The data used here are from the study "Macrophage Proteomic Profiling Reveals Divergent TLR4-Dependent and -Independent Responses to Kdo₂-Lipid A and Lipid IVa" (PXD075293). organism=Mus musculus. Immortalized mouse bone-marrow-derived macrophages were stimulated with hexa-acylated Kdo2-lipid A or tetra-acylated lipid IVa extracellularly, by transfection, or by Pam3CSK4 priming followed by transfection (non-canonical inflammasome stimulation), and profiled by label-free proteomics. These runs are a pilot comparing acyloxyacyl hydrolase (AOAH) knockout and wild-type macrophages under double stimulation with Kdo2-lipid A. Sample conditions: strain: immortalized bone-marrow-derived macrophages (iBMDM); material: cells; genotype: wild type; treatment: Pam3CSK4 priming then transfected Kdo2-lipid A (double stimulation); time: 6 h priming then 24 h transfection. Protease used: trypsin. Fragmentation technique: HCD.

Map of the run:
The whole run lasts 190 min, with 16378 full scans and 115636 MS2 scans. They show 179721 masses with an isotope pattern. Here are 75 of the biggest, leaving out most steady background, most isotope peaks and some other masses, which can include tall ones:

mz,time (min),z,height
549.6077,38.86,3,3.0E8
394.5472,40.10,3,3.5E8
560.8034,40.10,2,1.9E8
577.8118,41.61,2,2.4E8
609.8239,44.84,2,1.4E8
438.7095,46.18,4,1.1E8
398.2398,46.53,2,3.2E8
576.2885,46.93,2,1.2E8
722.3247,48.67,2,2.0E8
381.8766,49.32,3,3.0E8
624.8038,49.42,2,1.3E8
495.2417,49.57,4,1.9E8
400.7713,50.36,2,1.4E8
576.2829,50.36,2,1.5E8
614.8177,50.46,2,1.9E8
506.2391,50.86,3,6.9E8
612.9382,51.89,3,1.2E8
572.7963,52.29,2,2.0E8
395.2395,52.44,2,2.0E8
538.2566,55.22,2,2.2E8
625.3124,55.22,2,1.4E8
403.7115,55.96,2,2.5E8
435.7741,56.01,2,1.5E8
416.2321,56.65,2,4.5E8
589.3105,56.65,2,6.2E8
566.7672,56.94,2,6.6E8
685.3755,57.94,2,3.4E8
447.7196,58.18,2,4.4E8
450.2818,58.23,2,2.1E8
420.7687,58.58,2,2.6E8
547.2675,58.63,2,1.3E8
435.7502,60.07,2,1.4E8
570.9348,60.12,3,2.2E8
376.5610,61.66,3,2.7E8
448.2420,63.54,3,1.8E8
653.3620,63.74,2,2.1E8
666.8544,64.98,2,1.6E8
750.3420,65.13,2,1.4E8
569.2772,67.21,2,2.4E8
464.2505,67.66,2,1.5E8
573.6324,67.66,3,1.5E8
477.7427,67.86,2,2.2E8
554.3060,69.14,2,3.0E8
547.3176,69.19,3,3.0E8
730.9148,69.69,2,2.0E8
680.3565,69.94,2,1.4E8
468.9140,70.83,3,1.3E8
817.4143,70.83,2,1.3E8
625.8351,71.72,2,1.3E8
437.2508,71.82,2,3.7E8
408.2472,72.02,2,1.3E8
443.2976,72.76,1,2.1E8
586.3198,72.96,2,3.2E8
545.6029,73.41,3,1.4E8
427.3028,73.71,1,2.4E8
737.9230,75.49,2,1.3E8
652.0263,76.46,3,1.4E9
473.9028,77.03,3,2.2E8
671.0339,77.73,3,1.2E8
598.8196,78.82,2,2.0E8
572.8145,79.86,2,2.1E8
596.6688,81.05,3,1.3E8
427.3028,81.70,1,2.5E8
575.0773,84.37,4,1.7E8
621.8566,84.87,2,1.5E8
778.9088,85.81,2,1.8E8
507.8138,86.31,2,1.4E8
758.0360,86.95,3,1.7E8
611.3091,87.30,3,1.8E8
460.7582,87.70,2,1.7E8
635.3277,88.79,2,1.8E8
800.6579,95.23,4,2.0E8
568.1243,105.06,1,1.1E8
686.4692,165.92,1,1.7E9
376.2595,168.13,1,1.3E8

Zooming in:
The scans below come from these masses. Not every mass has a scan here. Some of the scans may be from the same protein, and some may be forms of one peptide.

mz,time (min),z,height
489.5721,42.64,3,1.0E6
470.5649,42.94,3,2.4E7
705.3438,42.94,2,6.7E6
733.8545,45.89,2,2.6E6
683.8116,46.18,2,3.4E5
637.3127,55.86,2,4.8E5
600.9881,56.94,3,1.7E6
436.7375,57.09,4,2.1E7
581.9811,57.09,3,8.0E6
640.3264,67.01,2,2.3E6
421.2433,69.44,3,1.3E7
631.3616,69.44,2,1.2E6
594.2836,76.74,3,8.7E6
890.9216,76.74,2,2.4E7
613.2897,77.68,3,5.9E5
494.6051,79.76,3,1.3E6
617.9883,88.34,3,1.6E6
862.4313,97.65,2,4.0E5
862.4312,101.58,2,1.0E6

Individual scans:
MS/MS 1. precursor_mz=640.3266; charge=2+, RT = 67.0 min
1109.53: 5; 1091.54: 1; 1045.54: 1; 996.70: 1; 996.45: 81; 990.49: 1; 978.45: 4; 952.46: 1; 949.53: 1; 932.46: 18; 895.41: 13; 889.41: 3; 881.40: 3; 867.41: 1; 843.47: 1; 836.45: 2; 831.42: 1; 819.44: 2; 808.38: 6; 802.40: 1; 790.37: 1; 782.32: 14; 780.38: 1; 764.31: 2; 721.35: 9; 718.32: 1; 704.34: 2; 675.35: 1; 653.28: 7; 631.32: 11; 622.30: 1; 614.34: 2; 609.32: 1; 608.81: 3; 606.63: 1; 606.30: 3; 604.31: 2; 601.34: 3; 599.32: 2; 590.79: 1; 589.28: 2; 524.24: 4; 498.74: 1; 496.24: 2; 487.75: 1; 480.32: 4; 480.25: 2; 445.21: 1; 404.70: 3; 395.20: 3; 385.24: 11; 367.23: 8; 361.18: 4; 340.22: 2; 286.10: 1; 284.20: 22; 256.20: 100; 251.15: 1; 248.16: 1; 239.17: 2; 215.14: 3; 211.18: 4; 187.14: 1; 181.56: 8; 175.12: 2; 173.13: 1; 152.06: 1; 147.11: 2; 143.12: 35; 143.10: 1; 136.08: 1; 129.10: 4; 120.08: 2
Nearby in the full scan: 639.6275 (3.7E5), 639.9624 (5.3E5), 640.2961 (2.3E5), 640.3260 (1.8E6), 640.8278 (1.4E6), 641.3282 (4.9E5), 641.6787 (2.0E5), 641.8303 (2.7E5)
Peak assignments:
256.20 a2
996.45 y8
143.12 a1
284.20 b2
932.46 y8-CH4SO
782.32 y6
895.41 y7
631.32 precursor-H2O++
385.24 b3
367.23 b3-H2O
653.28 y5
1109.53 y9
978.45 y8-H2O
480.32 b4-H2O
524.24 y4
129.10 y1-H2O
215.14 int. IT
395.20 y3
147.11 y1
589.28 y5-CH4SO
764.31 y6-H2O
831.42 y7-CH4SO
1045.54 y9-CH4SO
248.16 y2
187.14 int. IT-CO
498.74 y8++
1091.54 y9-H2O
Proposed sequence: (+57.02)-LITLEEEM(+15.99)TK, 70%
From: Protein disulfide-isomerase (P4hb, P09103), if the peptide is right

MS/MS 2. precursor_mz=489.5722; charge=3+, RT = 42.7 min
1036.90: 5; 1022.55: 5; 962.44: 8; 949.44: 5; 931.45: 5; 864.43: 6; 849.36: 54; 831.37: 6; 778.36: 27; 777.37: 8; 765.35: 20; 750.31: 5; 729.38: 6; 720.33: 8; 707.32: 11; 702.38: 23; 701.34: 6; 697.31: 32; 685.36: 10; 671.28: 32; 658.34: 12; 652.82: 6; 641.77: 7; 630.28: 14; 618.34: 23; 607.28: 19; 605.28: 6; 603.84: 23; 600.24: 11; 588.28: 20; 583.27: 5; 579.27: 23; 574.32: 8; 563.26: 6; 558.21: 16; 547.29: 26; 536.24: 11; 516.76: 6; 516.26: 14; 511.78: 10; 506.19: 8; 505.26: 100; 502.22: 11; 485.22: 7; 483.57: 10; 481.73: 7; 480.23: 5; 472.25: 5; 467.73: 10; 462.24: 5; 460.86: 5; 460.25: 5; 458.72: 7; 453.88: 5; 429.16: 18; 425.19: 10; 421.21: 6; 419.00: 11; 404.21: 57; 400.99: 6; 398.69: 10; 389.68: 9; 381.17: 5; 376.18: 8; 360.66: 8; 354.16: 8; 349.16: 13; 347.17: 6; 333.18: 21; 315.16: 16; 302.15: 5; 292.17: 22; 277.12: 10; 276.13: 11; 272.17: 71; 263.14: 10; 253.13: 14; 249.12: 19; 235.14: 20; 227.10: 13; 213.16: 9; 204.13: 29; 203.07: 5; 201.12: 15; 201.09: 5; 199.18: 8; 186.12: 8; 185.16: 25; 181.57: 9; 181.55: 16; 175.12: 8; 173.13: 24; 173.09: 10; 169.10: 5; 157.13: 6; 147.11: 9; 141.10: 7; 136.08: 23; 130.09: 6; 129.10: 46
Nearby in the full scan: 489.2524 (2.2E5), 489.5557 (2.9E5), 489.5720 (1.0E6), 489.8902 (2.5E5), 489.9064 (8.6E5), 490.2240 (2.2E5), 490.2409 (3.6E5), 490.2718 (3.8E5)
Peak assignments:
505.26 y4
404.21 y3
849.36 b7
129.10 y1-H2O
136.08 imm Y
618.34 y5
579.27 y10-H2O++
292.17 b2
333.18 y2
588.28 y10++
429.16 int. PESD
558.21 int. PESDE
315.16 y2-H2O
253.13 y4++
483.57 precursor-H2O+++
425.19 b7++
147.11 y1
360.66 b6++
720.33 b6
962.44 b8
481.73 b8++
130.09 y1-NH3
729.38 y6-H2O
931.45 y8-H2O
949.44 y8
Proposed sequence: YKPESDELTAE(+57.02)K, 70%
From: Protein disulfide-isomerase (P4hb, P09103), if the peptide is right

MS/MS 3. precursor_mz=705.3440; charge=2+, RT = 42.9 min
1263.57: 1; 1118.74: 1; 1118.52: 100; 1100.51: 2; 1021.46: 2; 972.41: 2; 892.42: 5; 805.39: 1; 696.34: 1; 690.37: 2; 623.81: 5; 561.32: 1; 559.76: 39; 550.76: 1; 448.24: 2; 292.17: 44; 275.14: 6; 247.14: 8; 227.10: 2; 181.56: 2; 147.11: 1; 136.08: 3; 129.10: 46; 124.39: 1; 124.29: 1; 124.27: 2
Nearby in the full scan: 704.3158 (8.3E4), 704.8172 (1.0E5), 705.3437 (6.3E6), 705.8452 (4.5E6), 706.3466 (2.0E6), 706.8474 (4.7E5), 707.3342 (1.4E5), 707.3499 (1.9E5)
Peak assignments:
1118.52 y10
129.10 y1-H2O
292.17 b2
559.76 y10++
275.14 b2-NH3
623.81 y11++
892.42 y8
136.08 imm Y
1021.46 y9
690.37 y6
448.24 y4
1100.51 y10-H2O
227.10 int. PE
696.34 precursor-H2O++
1263.57 b11
147.11 y1
805.39 y7
561.32 y5
550.76 y10-H2O++
Proposed sequence: YKPESDELTAEK, 99%
From: Protein disulfide-isomerase (P4hb, P09103)

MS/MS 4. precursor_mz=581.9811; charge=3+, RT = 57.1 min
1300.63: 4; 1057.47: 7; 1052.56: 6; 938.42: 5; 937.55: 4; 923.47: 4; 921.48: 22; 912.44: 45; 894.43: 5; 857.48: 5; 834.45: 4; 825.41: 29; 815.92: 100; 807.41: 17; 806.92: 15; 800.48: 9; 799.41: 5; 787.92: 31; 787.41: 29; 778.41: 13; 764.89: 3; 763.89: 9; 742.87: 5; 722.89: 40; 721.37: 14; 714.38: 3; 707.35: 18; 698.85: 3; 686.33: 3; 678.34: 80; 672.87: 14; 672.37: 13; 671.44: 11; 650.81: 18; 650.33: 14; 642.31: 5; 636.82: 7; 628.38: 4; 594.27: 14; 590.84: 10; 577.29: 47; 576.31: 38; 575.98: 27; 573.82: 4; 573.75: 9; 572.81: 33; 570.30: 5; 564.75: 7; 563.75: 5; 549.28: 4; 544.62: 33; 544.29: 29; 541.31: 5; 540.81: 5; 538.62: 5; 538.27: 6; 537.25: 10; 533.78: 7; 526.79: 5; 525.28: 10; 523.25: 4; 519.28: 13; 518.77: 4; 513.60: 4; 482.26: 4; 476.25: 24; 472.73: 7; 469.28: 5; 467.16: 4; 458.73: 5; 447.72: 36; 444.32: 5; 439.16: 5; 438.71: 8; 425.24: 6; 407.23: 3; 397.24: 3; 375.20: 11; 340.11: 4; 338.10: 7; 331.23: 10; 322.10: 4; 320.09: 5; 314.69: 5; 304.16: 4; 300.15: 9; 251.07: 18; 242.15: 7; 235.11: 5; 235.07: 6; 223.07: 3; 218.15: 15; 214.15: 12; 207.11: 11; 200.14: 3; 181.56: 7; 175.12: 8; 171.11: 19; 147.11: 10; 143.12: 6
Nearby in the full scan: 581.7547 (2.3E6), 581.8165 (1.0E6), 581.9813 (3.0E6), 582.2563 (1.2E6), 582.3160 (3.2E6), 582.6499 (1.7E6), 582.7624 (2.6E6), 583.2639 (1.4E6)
Peak assignments:
815.92 y14++
722.89 y12++
576.31 precursor-NH3+++
544.62 y14+++ iso1
787.92 y13++ iso1
544.29 y14+++
787.41 y13++
575.98 precursor-H2O+++
171.11 b2
707.35 b12++
650.81 b11++
807.41 y14-NH3++
218.15 y2
806.92 y14-H2O++
672.87 y11++ iso1
594.27 b10++
672.37 y11++
778.41 y13-H2O++
671.44 y6
537.25 b9++
331.23 y3
147.11 y1
590.84 y10++
525.28 y13+++
300.15 b3
763.89 b13++
800.48 y7
472.73 b8++
1052.56 y9
143.12 a2
444.32 y4
469.28 y8++
799.41 b14++
526.79 y9++
937.55 y8
482.26 y12+++
200.14 y2-H2O
698.85 b12-NH3++
714.38 y12-NH3++
Proposed sequence: LGETYKDHENIIIAK, 99%
From: Protein disulfide-isomerase (P4hb, P09103)

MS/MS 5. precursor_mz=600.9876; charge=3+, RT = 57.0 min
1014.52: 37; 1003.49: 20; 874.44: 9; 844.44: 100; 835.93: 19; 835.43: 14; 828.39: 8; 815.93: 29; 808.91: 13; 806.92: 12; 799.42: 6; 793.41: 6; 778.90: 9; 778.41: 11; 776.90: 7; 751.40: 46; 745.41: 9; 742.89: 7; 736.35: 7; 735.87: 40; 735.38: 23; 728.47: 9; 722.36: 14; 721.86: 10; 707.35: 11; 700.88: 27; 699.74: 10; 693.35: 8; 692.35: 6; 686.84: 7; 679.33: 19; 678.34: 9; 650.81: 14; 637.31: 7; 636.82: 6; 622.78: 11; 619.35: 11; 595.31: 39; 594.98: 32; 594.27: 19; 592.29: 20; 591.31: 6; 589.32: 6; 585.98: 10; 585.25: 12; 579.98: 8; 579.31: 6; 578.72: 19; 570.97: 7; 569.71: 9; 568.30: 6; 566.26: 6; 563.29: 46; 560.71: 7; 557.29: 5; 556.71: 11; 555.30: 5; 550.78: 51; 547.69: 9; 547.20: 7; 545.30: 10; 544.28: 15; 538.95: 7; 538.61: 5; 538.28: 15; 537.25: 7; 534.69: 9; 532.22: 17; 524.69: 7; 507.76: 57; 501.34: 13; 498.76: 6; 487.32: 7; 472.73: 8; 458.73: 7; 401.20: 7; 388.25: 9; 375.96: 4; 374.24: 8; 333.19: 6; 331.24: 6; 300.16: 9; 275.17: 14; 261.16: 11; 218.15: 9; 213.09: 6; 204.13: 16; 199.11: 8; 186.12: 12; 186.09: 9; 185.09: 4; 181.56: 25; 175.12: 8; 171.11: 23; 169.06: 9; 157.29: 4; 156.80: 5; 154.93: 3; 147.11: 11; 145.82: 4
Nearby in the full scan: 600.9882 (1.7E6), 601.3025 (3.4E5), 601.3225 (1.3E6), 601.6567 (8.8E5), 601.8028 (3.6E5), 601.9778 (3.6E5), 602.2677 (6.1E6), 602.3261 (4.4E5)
Peak assignments: none made
Proposed sequence: no confident match

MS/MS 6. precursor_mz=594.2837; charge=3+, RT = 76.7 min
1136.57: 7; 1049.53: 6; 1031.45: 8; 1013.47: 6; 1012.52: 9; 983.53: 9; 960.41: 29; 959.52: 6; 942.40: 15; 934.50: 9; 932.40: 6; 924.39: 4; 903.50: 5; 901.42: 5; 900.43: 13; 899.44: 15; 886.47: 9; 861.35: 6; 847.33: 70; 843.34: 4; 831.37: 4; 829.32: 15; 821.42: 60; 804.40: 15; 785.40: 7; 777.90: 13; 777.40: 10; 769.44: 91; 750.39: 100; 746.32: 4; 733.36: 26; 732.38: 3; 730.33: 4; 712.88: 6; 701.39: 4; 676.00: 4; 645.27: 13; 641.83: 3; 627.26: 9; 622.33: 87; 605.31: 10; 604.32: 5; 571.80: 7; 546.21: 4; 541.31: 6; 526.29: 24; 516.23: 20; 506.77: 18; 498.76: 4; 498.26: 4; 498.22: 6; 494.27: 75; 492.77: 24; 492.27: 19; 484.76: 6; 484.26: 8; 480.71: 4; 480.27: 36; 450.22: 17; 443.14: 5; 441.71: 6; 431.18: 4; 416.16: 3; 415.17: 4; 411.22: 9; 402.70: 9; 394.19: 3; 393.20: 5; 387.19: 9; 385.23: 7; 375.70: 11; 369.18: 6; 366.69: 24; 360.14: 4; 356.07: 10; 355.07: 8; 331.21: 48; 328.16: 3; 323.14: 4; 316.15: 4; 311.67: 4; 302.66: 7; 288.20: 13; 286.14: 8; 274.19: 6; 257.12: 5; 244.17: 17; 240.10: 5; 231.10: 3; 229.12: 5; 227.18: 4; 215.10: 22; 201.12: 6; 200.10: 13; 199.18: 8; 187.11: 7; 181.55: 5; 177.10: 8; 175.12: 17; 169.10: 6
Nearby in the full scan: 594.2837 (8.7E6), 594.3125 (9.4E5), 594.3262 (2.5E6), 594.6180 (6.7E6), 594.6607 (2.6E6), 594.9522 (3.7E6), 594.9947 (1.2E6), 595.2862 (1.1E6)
Peak assignments:
750.39 y6
622.33 y5
494.27 y4
847.33 b8
821.42 y7
331.21 y3
960.41 b9
733.36 y6-NH3
215.10 b2
516.23 b5
175.12 y1
804.40 y7-NH3
829.32 b8-H2O
942.40 b9-H2O
645.27 b6
200.10 int. AQ
375.70 y6++
605.31 y5-NH3
402.70 y7-NH3++
411.22 y7++
627.26 b6-H2O
387.19 b4
934.50 y8
286.14 b3
1031.45 b10
187.11 a2
1136.57 y10
274.19 y2
201.12 int. DL-CO
498.22 b5-H2O
369.18 b4-H2O
257.12 int. QQ
229.12 int. DL
360.14 int. TEE
316.15 int. SDL
431.18 int. ATEE
311.67 y5++
328.16 int. AQQ
231.10 int. TE
Proposed sequence: VDATEESDLAQQYGVR, 99%
From: Protein disulfide-isomerase (P4hb, P09103)

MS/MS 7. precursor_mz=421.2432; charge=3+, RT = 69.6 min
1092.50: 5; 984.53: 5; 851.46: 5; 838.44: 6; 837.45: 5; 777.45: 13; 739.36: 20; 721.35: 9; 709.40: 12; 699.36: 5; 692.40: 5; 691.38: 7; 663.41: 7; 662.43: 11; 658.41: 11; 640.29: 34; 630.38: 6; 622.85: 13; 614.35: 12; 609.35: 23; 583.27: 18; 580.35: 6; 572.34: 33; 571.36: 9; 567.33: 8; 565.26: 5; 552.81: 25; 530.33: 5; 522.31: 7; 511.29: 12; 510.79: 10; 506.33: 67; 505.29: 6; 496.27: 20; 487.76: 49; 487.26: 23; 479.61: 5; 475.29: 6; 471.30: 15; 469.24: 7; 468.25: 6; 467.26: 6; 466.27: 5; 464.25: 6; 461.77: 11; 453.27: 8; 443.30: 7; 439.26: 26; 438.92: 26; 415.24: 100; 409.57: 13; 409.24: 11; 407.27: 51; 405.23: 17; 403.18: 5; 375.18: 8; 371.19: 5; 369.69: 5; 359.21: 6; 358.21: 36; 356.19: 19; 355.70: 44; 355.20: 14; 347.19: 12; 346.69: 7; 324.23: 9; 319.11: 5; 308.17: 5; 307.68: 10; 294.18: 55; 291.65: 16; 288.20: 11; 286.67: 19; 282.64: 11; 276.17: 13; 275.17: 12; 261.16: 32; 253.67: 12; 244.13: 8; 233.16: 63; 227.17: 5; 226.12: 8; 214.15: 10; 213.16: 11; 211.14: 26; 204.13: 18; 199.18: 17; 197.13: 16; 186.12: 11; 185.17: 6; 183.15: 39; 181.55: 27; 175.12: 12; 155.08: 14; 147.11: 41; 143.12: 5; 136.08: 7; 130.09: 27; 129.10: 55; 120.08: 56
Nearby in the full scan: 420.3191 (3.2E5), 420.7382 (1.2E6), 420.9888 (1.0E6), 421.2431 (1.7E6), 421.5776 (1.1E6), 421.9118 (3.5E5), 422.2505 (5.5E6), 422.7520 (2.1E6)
Peak assignments:
415.24 precursor-H2O+++
506.33 y4
120.08 imm F
129.10 y1-H2O
294.18 y2
407.27 y3
147.11 y1
640.29 b6-NH3
130.09 y1-NH3
739.36 b7-NH3
204.13 y3++
583.27 b5-NH3
291.65 b5-H2O++
777.45 y7
276.17 y2-H2O
253.67 y4++
511.29 y9++ iso1
662.43 y6
214.15 a2
510.79 y9++
567.33 y10++
453.27 y8++
467.26 b4-H2O
838.44 b8-NH3
468.25 b4-NH3
371.19 int. DGVV
369.69 b7-H2O++
837.45 b8-H2O
Proposed sequence: QLDKDGVVLFK, 99%
From: Protein disulfide-isomerase (P4hb, P09103)

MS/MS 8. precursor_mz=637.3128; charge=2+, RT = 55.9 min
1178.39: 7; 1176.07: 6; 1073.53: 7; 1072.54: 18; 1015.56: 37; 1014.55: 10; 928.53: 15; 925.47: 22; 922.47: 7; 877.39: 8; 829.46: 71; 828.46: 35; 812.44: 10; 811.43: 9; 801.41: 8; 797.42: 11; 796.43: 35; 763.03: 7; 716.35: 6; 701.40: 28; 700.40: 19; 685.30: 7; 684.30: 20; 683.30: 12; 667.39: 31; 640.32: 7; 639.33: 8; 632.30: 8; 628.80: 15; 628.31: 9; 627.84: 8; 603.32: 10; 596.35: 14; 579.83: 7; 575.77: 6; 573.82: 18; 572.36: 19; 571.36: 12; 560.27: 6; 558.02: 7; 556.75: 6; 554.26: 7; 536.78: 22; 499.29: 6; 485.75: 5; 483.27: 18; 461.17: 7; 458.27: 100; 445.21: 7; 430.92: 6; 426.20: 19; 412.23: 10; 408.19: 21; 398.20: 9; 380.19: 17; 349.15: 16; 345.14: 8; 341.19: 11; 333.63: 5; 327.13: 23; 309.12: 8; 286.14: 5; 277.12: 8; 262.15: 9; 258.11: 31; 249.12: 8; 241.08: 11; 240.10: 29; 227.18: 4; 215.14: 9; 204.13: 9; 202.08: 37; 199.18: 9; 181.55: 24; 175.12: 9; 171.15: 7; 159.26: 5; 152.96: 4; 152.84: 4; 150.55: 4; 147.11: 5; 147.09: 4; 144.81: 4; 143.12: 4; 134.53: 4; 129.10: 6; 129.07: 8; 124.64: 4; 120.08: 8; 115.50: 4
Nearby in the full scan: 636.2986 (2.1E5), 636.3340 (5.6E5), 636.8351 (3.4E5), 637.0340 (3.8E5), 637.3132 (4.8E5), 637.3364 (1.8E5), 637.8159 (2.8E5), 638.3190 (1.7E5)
Peak assignments:
202.08 b2
796.43 y7
667.39 y6
925.47 y8
536.78 y9++
483.27 y4
1072.54 y9
349.15 b3
596.35 y5
341.19 y2
412.23 y3
628.31 precursor-H2O++
120.08 imm F
129.10 y1-H2O
147.11 y1
Proposed sequence: SNFEEALAAH(+57.02)K, 75%
From: Protein disulfide-isomerase (P4hb, P09103), if the peptide is right

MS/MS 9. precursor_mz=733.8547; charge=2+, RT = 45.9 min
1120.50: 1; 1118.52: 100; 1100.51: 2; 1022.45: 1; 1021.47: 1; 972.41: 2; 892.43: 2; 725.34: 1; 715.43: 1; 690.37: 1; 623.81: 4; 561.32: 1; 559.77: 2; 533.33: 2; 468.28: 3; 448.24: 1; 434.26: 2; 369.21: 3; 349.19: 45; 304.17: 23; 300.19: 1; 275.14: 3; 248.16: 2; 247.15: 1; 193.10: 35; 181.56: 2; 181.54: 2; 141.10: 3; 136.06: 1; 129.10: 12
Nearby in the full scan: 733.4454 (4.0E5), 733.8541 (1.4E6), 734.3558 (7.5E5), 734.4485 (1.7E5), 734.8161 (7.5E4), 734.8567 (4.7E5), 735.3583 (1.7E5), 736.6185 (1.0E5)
Against scan 3, this peptide measures about 57.02 Da heavier. Recurring here: scan 3's y4, y5, y6, y8, y9, y10, y10++ and y11++. Moved by the same mass: that scan's b2 to 349.19.
Peak assignments:
1118.52 y10
349.19 b2
193.10 a1
129.10 y1-H2O
623.81 y11++
1100.51 y10-H2O
559.77 y10++
892.43 y8
725.34 precursor-NH3++
690.37 y6
1120.50 b9
1021.47 y9
448.24 y4
561.32 y5
Proposed sequence: (+57.02)-YKPESDELTAEK, 80%
From: Protein disulfide-isomerase (P4hb, P09103), if the peptide is right

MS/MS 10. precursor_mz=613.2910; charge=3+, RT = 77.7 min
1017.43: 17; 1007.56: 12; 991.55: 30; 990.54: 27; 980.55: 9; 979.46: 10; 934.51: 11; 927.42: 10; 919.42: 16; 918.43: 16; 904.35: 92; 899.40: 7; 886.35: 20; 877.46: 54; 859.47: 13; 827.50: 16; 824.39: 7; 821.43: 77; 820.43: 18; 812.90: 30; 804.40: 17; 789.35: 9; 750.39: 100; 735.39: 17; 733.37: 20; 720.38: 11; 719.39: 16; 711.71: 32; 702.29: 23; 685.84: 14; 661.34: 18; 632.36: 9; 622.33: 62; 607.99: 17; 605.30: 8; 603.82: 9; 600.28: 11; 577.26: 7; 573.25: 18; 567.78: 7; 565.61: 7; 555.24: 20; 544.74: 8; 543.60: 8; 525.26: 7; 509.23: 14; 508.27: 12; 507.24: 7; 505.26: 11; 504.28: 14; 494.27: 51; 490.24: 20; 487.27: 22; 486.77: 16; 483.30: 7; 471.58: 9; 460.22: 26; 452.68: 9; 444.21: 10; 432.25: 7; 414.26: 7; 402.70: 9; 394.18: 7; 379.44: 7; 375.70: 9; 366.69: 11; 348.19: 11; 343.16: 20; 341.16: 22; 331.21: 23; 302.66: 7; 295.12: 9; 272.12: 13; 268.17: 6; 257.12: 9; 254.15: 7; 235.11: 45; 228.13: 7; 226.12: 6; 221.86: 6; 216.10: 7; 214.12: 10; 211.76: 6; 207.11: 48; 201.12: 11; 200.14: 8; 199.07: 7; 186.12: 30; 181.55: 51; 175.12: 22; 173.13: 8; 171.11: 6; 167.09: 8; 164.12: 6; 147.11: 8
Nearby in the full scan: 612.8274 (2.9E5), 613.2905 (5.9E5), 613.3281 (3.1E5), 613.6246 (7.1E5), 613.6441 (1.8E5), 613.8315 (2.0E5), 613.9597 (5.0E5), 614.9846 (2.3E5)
Peak assignments:
750.39 y6
904.35 b8
821.43 y7
622.33 y5
494.27 y4
702.29 b6
331.21 y3
175.12 y1
733.37 y6-NH3
555.24 b5-H2O
886.35 b8-H2O
343.16 b3
573.25 b5
804.40 y7-NH3
1017.43 b9
272.12 b2
934.51 y8
444.21 b4
402.70 y7-NH3++
375.70 y6++
605.30 y5-NH3
Proposed sequence: (+57.02)-VDATEESDLAQQYGVR, 35%; or VD(+57.02)ATEESDLAQQYGVR, 35%
Same sequence; the site is what is uncertain.
From: Protein disulfide-isomerase (P4hb, P09103), if the peptide is right

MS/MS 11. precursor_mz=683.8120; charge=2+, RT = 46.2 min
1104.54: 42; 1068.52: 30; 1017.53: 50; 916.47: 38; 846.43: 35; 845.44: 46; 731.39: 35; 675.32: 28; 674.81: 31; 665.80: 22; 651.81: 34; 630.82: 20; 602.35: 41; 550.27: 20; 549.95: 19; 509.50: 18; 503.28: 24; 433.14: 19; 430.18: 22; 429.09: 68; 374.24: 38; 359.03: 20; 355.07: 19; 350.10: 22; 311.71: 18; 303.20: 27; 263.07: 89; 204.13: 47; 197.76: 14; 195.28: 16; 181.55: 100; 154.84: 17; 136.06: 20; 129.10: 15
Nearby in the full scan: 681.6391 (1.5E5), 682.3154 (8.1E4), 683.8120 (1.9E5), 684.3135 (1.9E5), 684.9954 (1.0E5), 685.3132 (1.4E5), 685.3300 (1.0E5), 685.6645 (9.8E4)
Peak assignments: none made
Proposed sequence: not identified

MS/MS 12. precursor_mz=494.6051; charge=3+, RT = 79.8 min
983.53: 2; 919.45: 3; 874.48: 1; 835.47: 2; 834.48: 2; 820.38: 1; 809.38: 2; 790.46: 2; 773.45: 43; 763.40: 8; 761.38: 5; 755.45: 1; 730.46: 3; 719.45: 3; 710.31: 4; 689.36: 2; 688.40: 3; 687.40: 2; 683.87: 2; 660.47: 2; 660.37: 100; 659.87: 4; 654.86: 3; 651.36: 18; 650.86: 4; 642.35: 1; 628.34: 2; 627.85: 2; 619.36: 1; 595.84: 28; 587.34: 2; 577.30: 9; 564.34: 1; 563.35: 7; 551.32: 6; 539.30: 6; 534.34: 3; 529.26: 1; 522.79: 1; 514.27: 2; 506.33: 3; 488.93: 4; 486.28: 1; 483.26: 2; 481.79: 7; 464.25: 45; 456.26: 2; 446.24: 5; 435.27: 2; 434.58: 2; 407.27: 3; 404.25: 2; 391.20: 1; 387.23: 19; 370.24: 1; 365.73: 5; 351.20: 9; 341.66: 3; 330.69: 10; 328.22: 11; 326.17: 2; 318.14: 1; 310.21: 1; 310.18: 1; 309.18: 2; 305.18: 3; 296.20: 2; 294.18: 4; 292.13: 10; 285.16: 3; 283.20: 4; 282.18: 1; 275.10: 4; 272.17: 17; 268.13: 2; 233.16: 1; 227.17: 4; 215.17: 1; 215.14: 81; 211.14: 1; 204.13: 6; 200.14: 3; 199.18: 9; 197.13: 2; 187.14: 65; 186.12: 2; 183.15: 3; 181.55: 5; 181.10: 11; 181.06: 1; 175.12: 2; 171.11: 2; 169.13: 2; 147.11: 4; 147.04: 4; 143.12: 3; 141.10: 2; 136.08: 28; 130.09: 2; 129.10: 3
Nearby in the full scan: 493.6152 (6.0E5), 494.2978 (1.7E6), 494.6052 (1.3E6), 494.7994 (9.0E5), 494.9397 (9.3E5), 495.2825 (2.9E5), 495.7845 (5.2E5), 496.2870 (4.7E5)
Peak assignments: none made
Proposed sequence: none found

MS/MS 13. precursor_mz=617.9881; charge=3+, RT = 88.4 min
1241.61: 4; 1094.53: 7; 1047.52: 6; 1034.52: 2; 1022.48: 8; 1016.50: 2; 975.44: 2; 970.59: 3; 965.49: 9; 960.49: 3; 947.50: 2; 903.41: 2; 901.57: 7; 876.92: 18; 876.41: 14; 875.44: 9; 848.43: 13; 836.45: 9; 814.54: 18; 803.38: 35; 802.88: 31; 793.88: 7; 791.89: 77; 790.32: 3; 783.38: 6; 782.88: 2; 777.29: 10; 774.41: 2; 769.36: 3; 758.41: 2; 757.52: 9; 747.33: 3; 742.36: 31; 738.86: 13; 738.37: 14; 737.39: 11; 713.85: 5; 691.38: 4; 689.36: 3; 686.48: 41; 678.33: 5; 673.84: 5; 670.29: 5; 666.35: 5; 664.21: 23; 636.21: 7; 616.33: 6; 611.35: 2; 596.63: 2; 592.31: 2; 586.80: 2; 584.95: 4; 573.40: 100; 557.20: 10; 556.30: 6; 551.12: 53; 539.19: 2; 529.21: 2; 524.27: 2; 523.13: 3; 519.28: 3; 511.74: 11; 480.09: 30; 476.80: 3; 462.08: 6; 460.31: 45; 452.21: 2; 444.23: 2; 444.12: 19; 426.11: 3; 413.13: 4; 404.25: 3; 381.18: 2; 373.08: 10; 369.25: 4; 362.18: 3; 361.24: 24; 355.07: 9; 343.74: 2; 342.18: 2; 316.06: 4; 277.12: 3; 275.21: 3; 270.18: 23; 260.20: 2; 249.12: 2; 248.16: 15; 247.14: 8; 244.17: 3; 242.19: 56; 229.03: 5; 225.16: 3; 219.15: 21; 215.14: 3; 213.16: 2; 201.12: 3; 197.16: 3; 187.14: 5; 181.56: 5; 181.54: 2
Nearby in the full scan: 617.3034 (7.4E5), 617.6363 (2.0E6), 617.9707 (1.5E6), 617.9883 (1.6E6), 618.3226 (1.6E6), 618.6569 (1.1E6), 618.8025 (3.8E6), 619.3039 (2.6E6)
Peak assignments:
791.89 y14++
242.19 a2
742.36 y13++
270.18 b2
848.43 y15++
737.39 y6
965.49 y8
836.45 y7
1094.53 y9
783.38 y14-NH3++
666.35 y5
713.85 y12++
678.33 y11++
1241.61 y10
369.25 b3
404.25 y3
275.21 y2
519.28 y4
758.41 b7
782.88 y14-H2O++
1016.50 b9
611.35 b6
342.18 int. VGAN
Proposed sequence: (+57.02)-VLVGANFEEVAFDEKK, 85%
From: Protein disulfide-isomerase (P4hb, P09103)

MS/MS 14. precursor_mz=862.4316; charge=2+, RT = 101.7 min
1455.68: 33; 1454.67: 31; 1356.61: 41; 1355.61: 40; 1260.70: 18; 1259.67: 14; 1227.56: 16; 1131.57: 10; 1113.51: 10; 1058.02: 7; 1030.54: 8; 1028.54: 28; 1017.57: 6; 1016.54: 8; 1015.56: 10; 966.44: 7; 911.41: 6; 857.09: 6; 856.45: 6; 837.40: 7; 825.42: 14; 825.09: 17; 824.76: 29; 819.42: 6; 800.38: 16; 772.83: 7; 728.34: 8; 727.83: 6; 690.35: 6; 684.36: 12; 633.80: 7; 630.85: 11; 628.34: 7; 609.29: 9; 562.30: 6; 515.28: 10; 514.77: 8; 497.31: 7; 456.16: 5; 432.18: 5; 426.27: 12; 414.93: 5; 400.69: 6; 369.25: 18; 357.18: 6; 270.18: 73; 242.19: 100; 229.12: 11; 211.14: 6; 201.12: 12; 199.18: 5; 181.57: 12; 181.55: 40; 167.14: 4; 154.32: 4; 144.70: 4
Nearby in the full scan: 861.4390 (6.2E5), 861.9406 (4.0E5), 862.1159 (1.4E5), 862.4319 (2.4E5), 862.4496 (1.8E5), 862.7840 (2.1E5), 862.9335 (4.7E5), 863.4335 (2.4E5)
Compared with scan 13, this peptide measures about 128.09 Da lighter. The peaks in common include scan 13's b2 and b3. Shifted by that mass, divided by the ion's charge: scan 13's y6 to 609.29 (y5 here), y8 to 837.40 (y7 here), y9 to 966.44 (y8 here), y10 to 1113.51 (y9 here), y14++ to 727.83 (y13++ here).
Peak assignments:
242.19 a2
270.18 b2
1356.61 y12 iso1
1355.61 y12
1455.68 y13 iso1
1454.67 y13
369.25 b3
1227.56 y10
201.12 int. EV-CO
426.27 b4
229.12 int. EV
1113.51 y9
609.29 y5
966.44 y8
497.31 b5
837.40 y7
690.35 y6-H2O
727.83 y13++
Proposed sequence: (+57.02)-VLVGANFEEVAFDEK, 70%
From: Protein disulfide-isomerase (P4hb, P09103), if the peptide is right

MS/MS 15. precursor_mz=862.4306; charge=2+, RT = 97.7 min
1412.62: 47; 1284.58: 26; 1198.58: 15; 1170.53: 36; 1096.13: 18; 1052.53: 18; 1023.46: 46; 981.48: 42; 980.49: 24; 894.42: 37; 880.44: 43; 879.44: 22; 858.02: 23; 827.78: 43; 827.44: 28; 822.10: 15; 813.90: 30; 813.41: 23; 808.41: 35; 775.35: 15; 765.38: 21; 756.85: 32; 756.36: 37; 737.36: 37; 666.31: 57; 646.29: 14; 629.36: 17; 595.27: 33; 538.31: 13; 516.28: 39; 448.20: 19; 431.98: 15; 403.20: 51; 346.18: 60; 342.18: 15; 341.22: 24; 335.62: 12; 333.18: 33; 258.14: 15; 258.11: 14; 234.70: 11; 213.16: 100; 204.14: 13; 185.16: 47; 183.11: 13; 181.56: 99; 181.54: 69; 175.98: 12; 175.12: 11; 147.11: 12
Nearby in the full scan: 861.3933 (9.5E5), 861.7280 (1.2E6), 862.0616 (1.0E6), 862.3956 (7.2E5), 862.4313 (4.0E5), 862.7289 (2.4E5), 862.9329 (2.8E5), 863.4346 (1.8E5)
Peak assignments:
213.16 b2
666.31 y5
185.16 a2
1412.62 y12
1023.46 y8
894.42 y7
756.36 y13++
1170.53 y9
595.27 y4
333.18 y2
1284.58 y10
341.22 int. LVGA
813.41 b8-NH3
765.38 y6
448.20 y3
147.11 y1
Proposed sequence: VLVGANFEEVAFDE(+57.02)K, 50%; or VLVGANFEEVAFDEK(+57.02), 15%; or VLVGANFEEVAFD(+57.02)EK, 10%
Same sequence; the site is what is uncertain.
From: Protein disulfide-isomerase (P4hb, P09103), if the peptide is right

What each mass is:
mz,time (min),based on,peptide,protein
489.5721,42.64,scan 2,YKPESDELTAE(+57.02)K (uncertain),"P4hb, if the peptide is right"
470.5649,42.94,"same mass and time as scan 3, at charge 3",YKPESDELTAEK,P4hb
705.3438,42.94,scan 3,YKPESDELTAEK,P4hb
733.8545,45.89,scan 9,(+57.02)-YKPESDELTAEK (uncertain),"P4hb, if the peptide is right"
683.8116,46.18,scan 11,unknown,-
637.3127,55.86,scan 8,SNFEEALAAH(+57.02)K (uncertain),"P4hb, if the peptide is right"
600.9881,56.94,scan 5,unknown,-
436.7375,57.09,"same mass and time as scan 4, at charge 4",LGETYKDHENIIIAK,P4hb
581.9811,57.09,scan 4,LGETYKDHENIIIAK,P4hb
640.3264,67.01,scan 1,(+57.02)-LITLEEEM(+15.99)TK (uncertain),"P4hb, if the peptide is right"
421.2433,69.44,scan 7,QLDKDGVVLFK,P4hb
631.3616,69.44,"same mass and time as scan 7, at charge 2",QLDKDGVVLFK,P4hb
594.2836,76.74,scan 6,VDATEESDLAQQYGVR,P4hb
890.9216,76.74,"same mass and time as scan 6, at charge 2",VDATEESDLAQQYGVR,P4hb
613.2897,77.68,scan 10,(+57.02)-VDATEESDLAQQYGVR (only a guess),"P4hb, if the peptide is right"
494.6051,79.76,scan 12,unknown,-
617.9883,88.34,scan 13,(+57.02)-VLVGANFEEVAFDEKK,P4hb
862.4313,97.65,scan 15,VLVGANFEEVAFDE(+57.02)K (only a guess),"P4hb, if the peptide is right"
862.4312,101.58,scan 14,(+57.02)-VLVGANFEEVAFDEK (uncertain),"P4hb, if the peptide is right"

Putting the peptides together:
- Scans 3, 4, 6, 7 and 13: 5 peptides of Protein disulfide-isomerase (P4hb, P09103). These scans cover residues 84-99, 199-209, 329-340, 373-388 and 412-426 of its 509 residues. Scans 1, 2, 8, 9, 10, 14 and 15 may belong here too.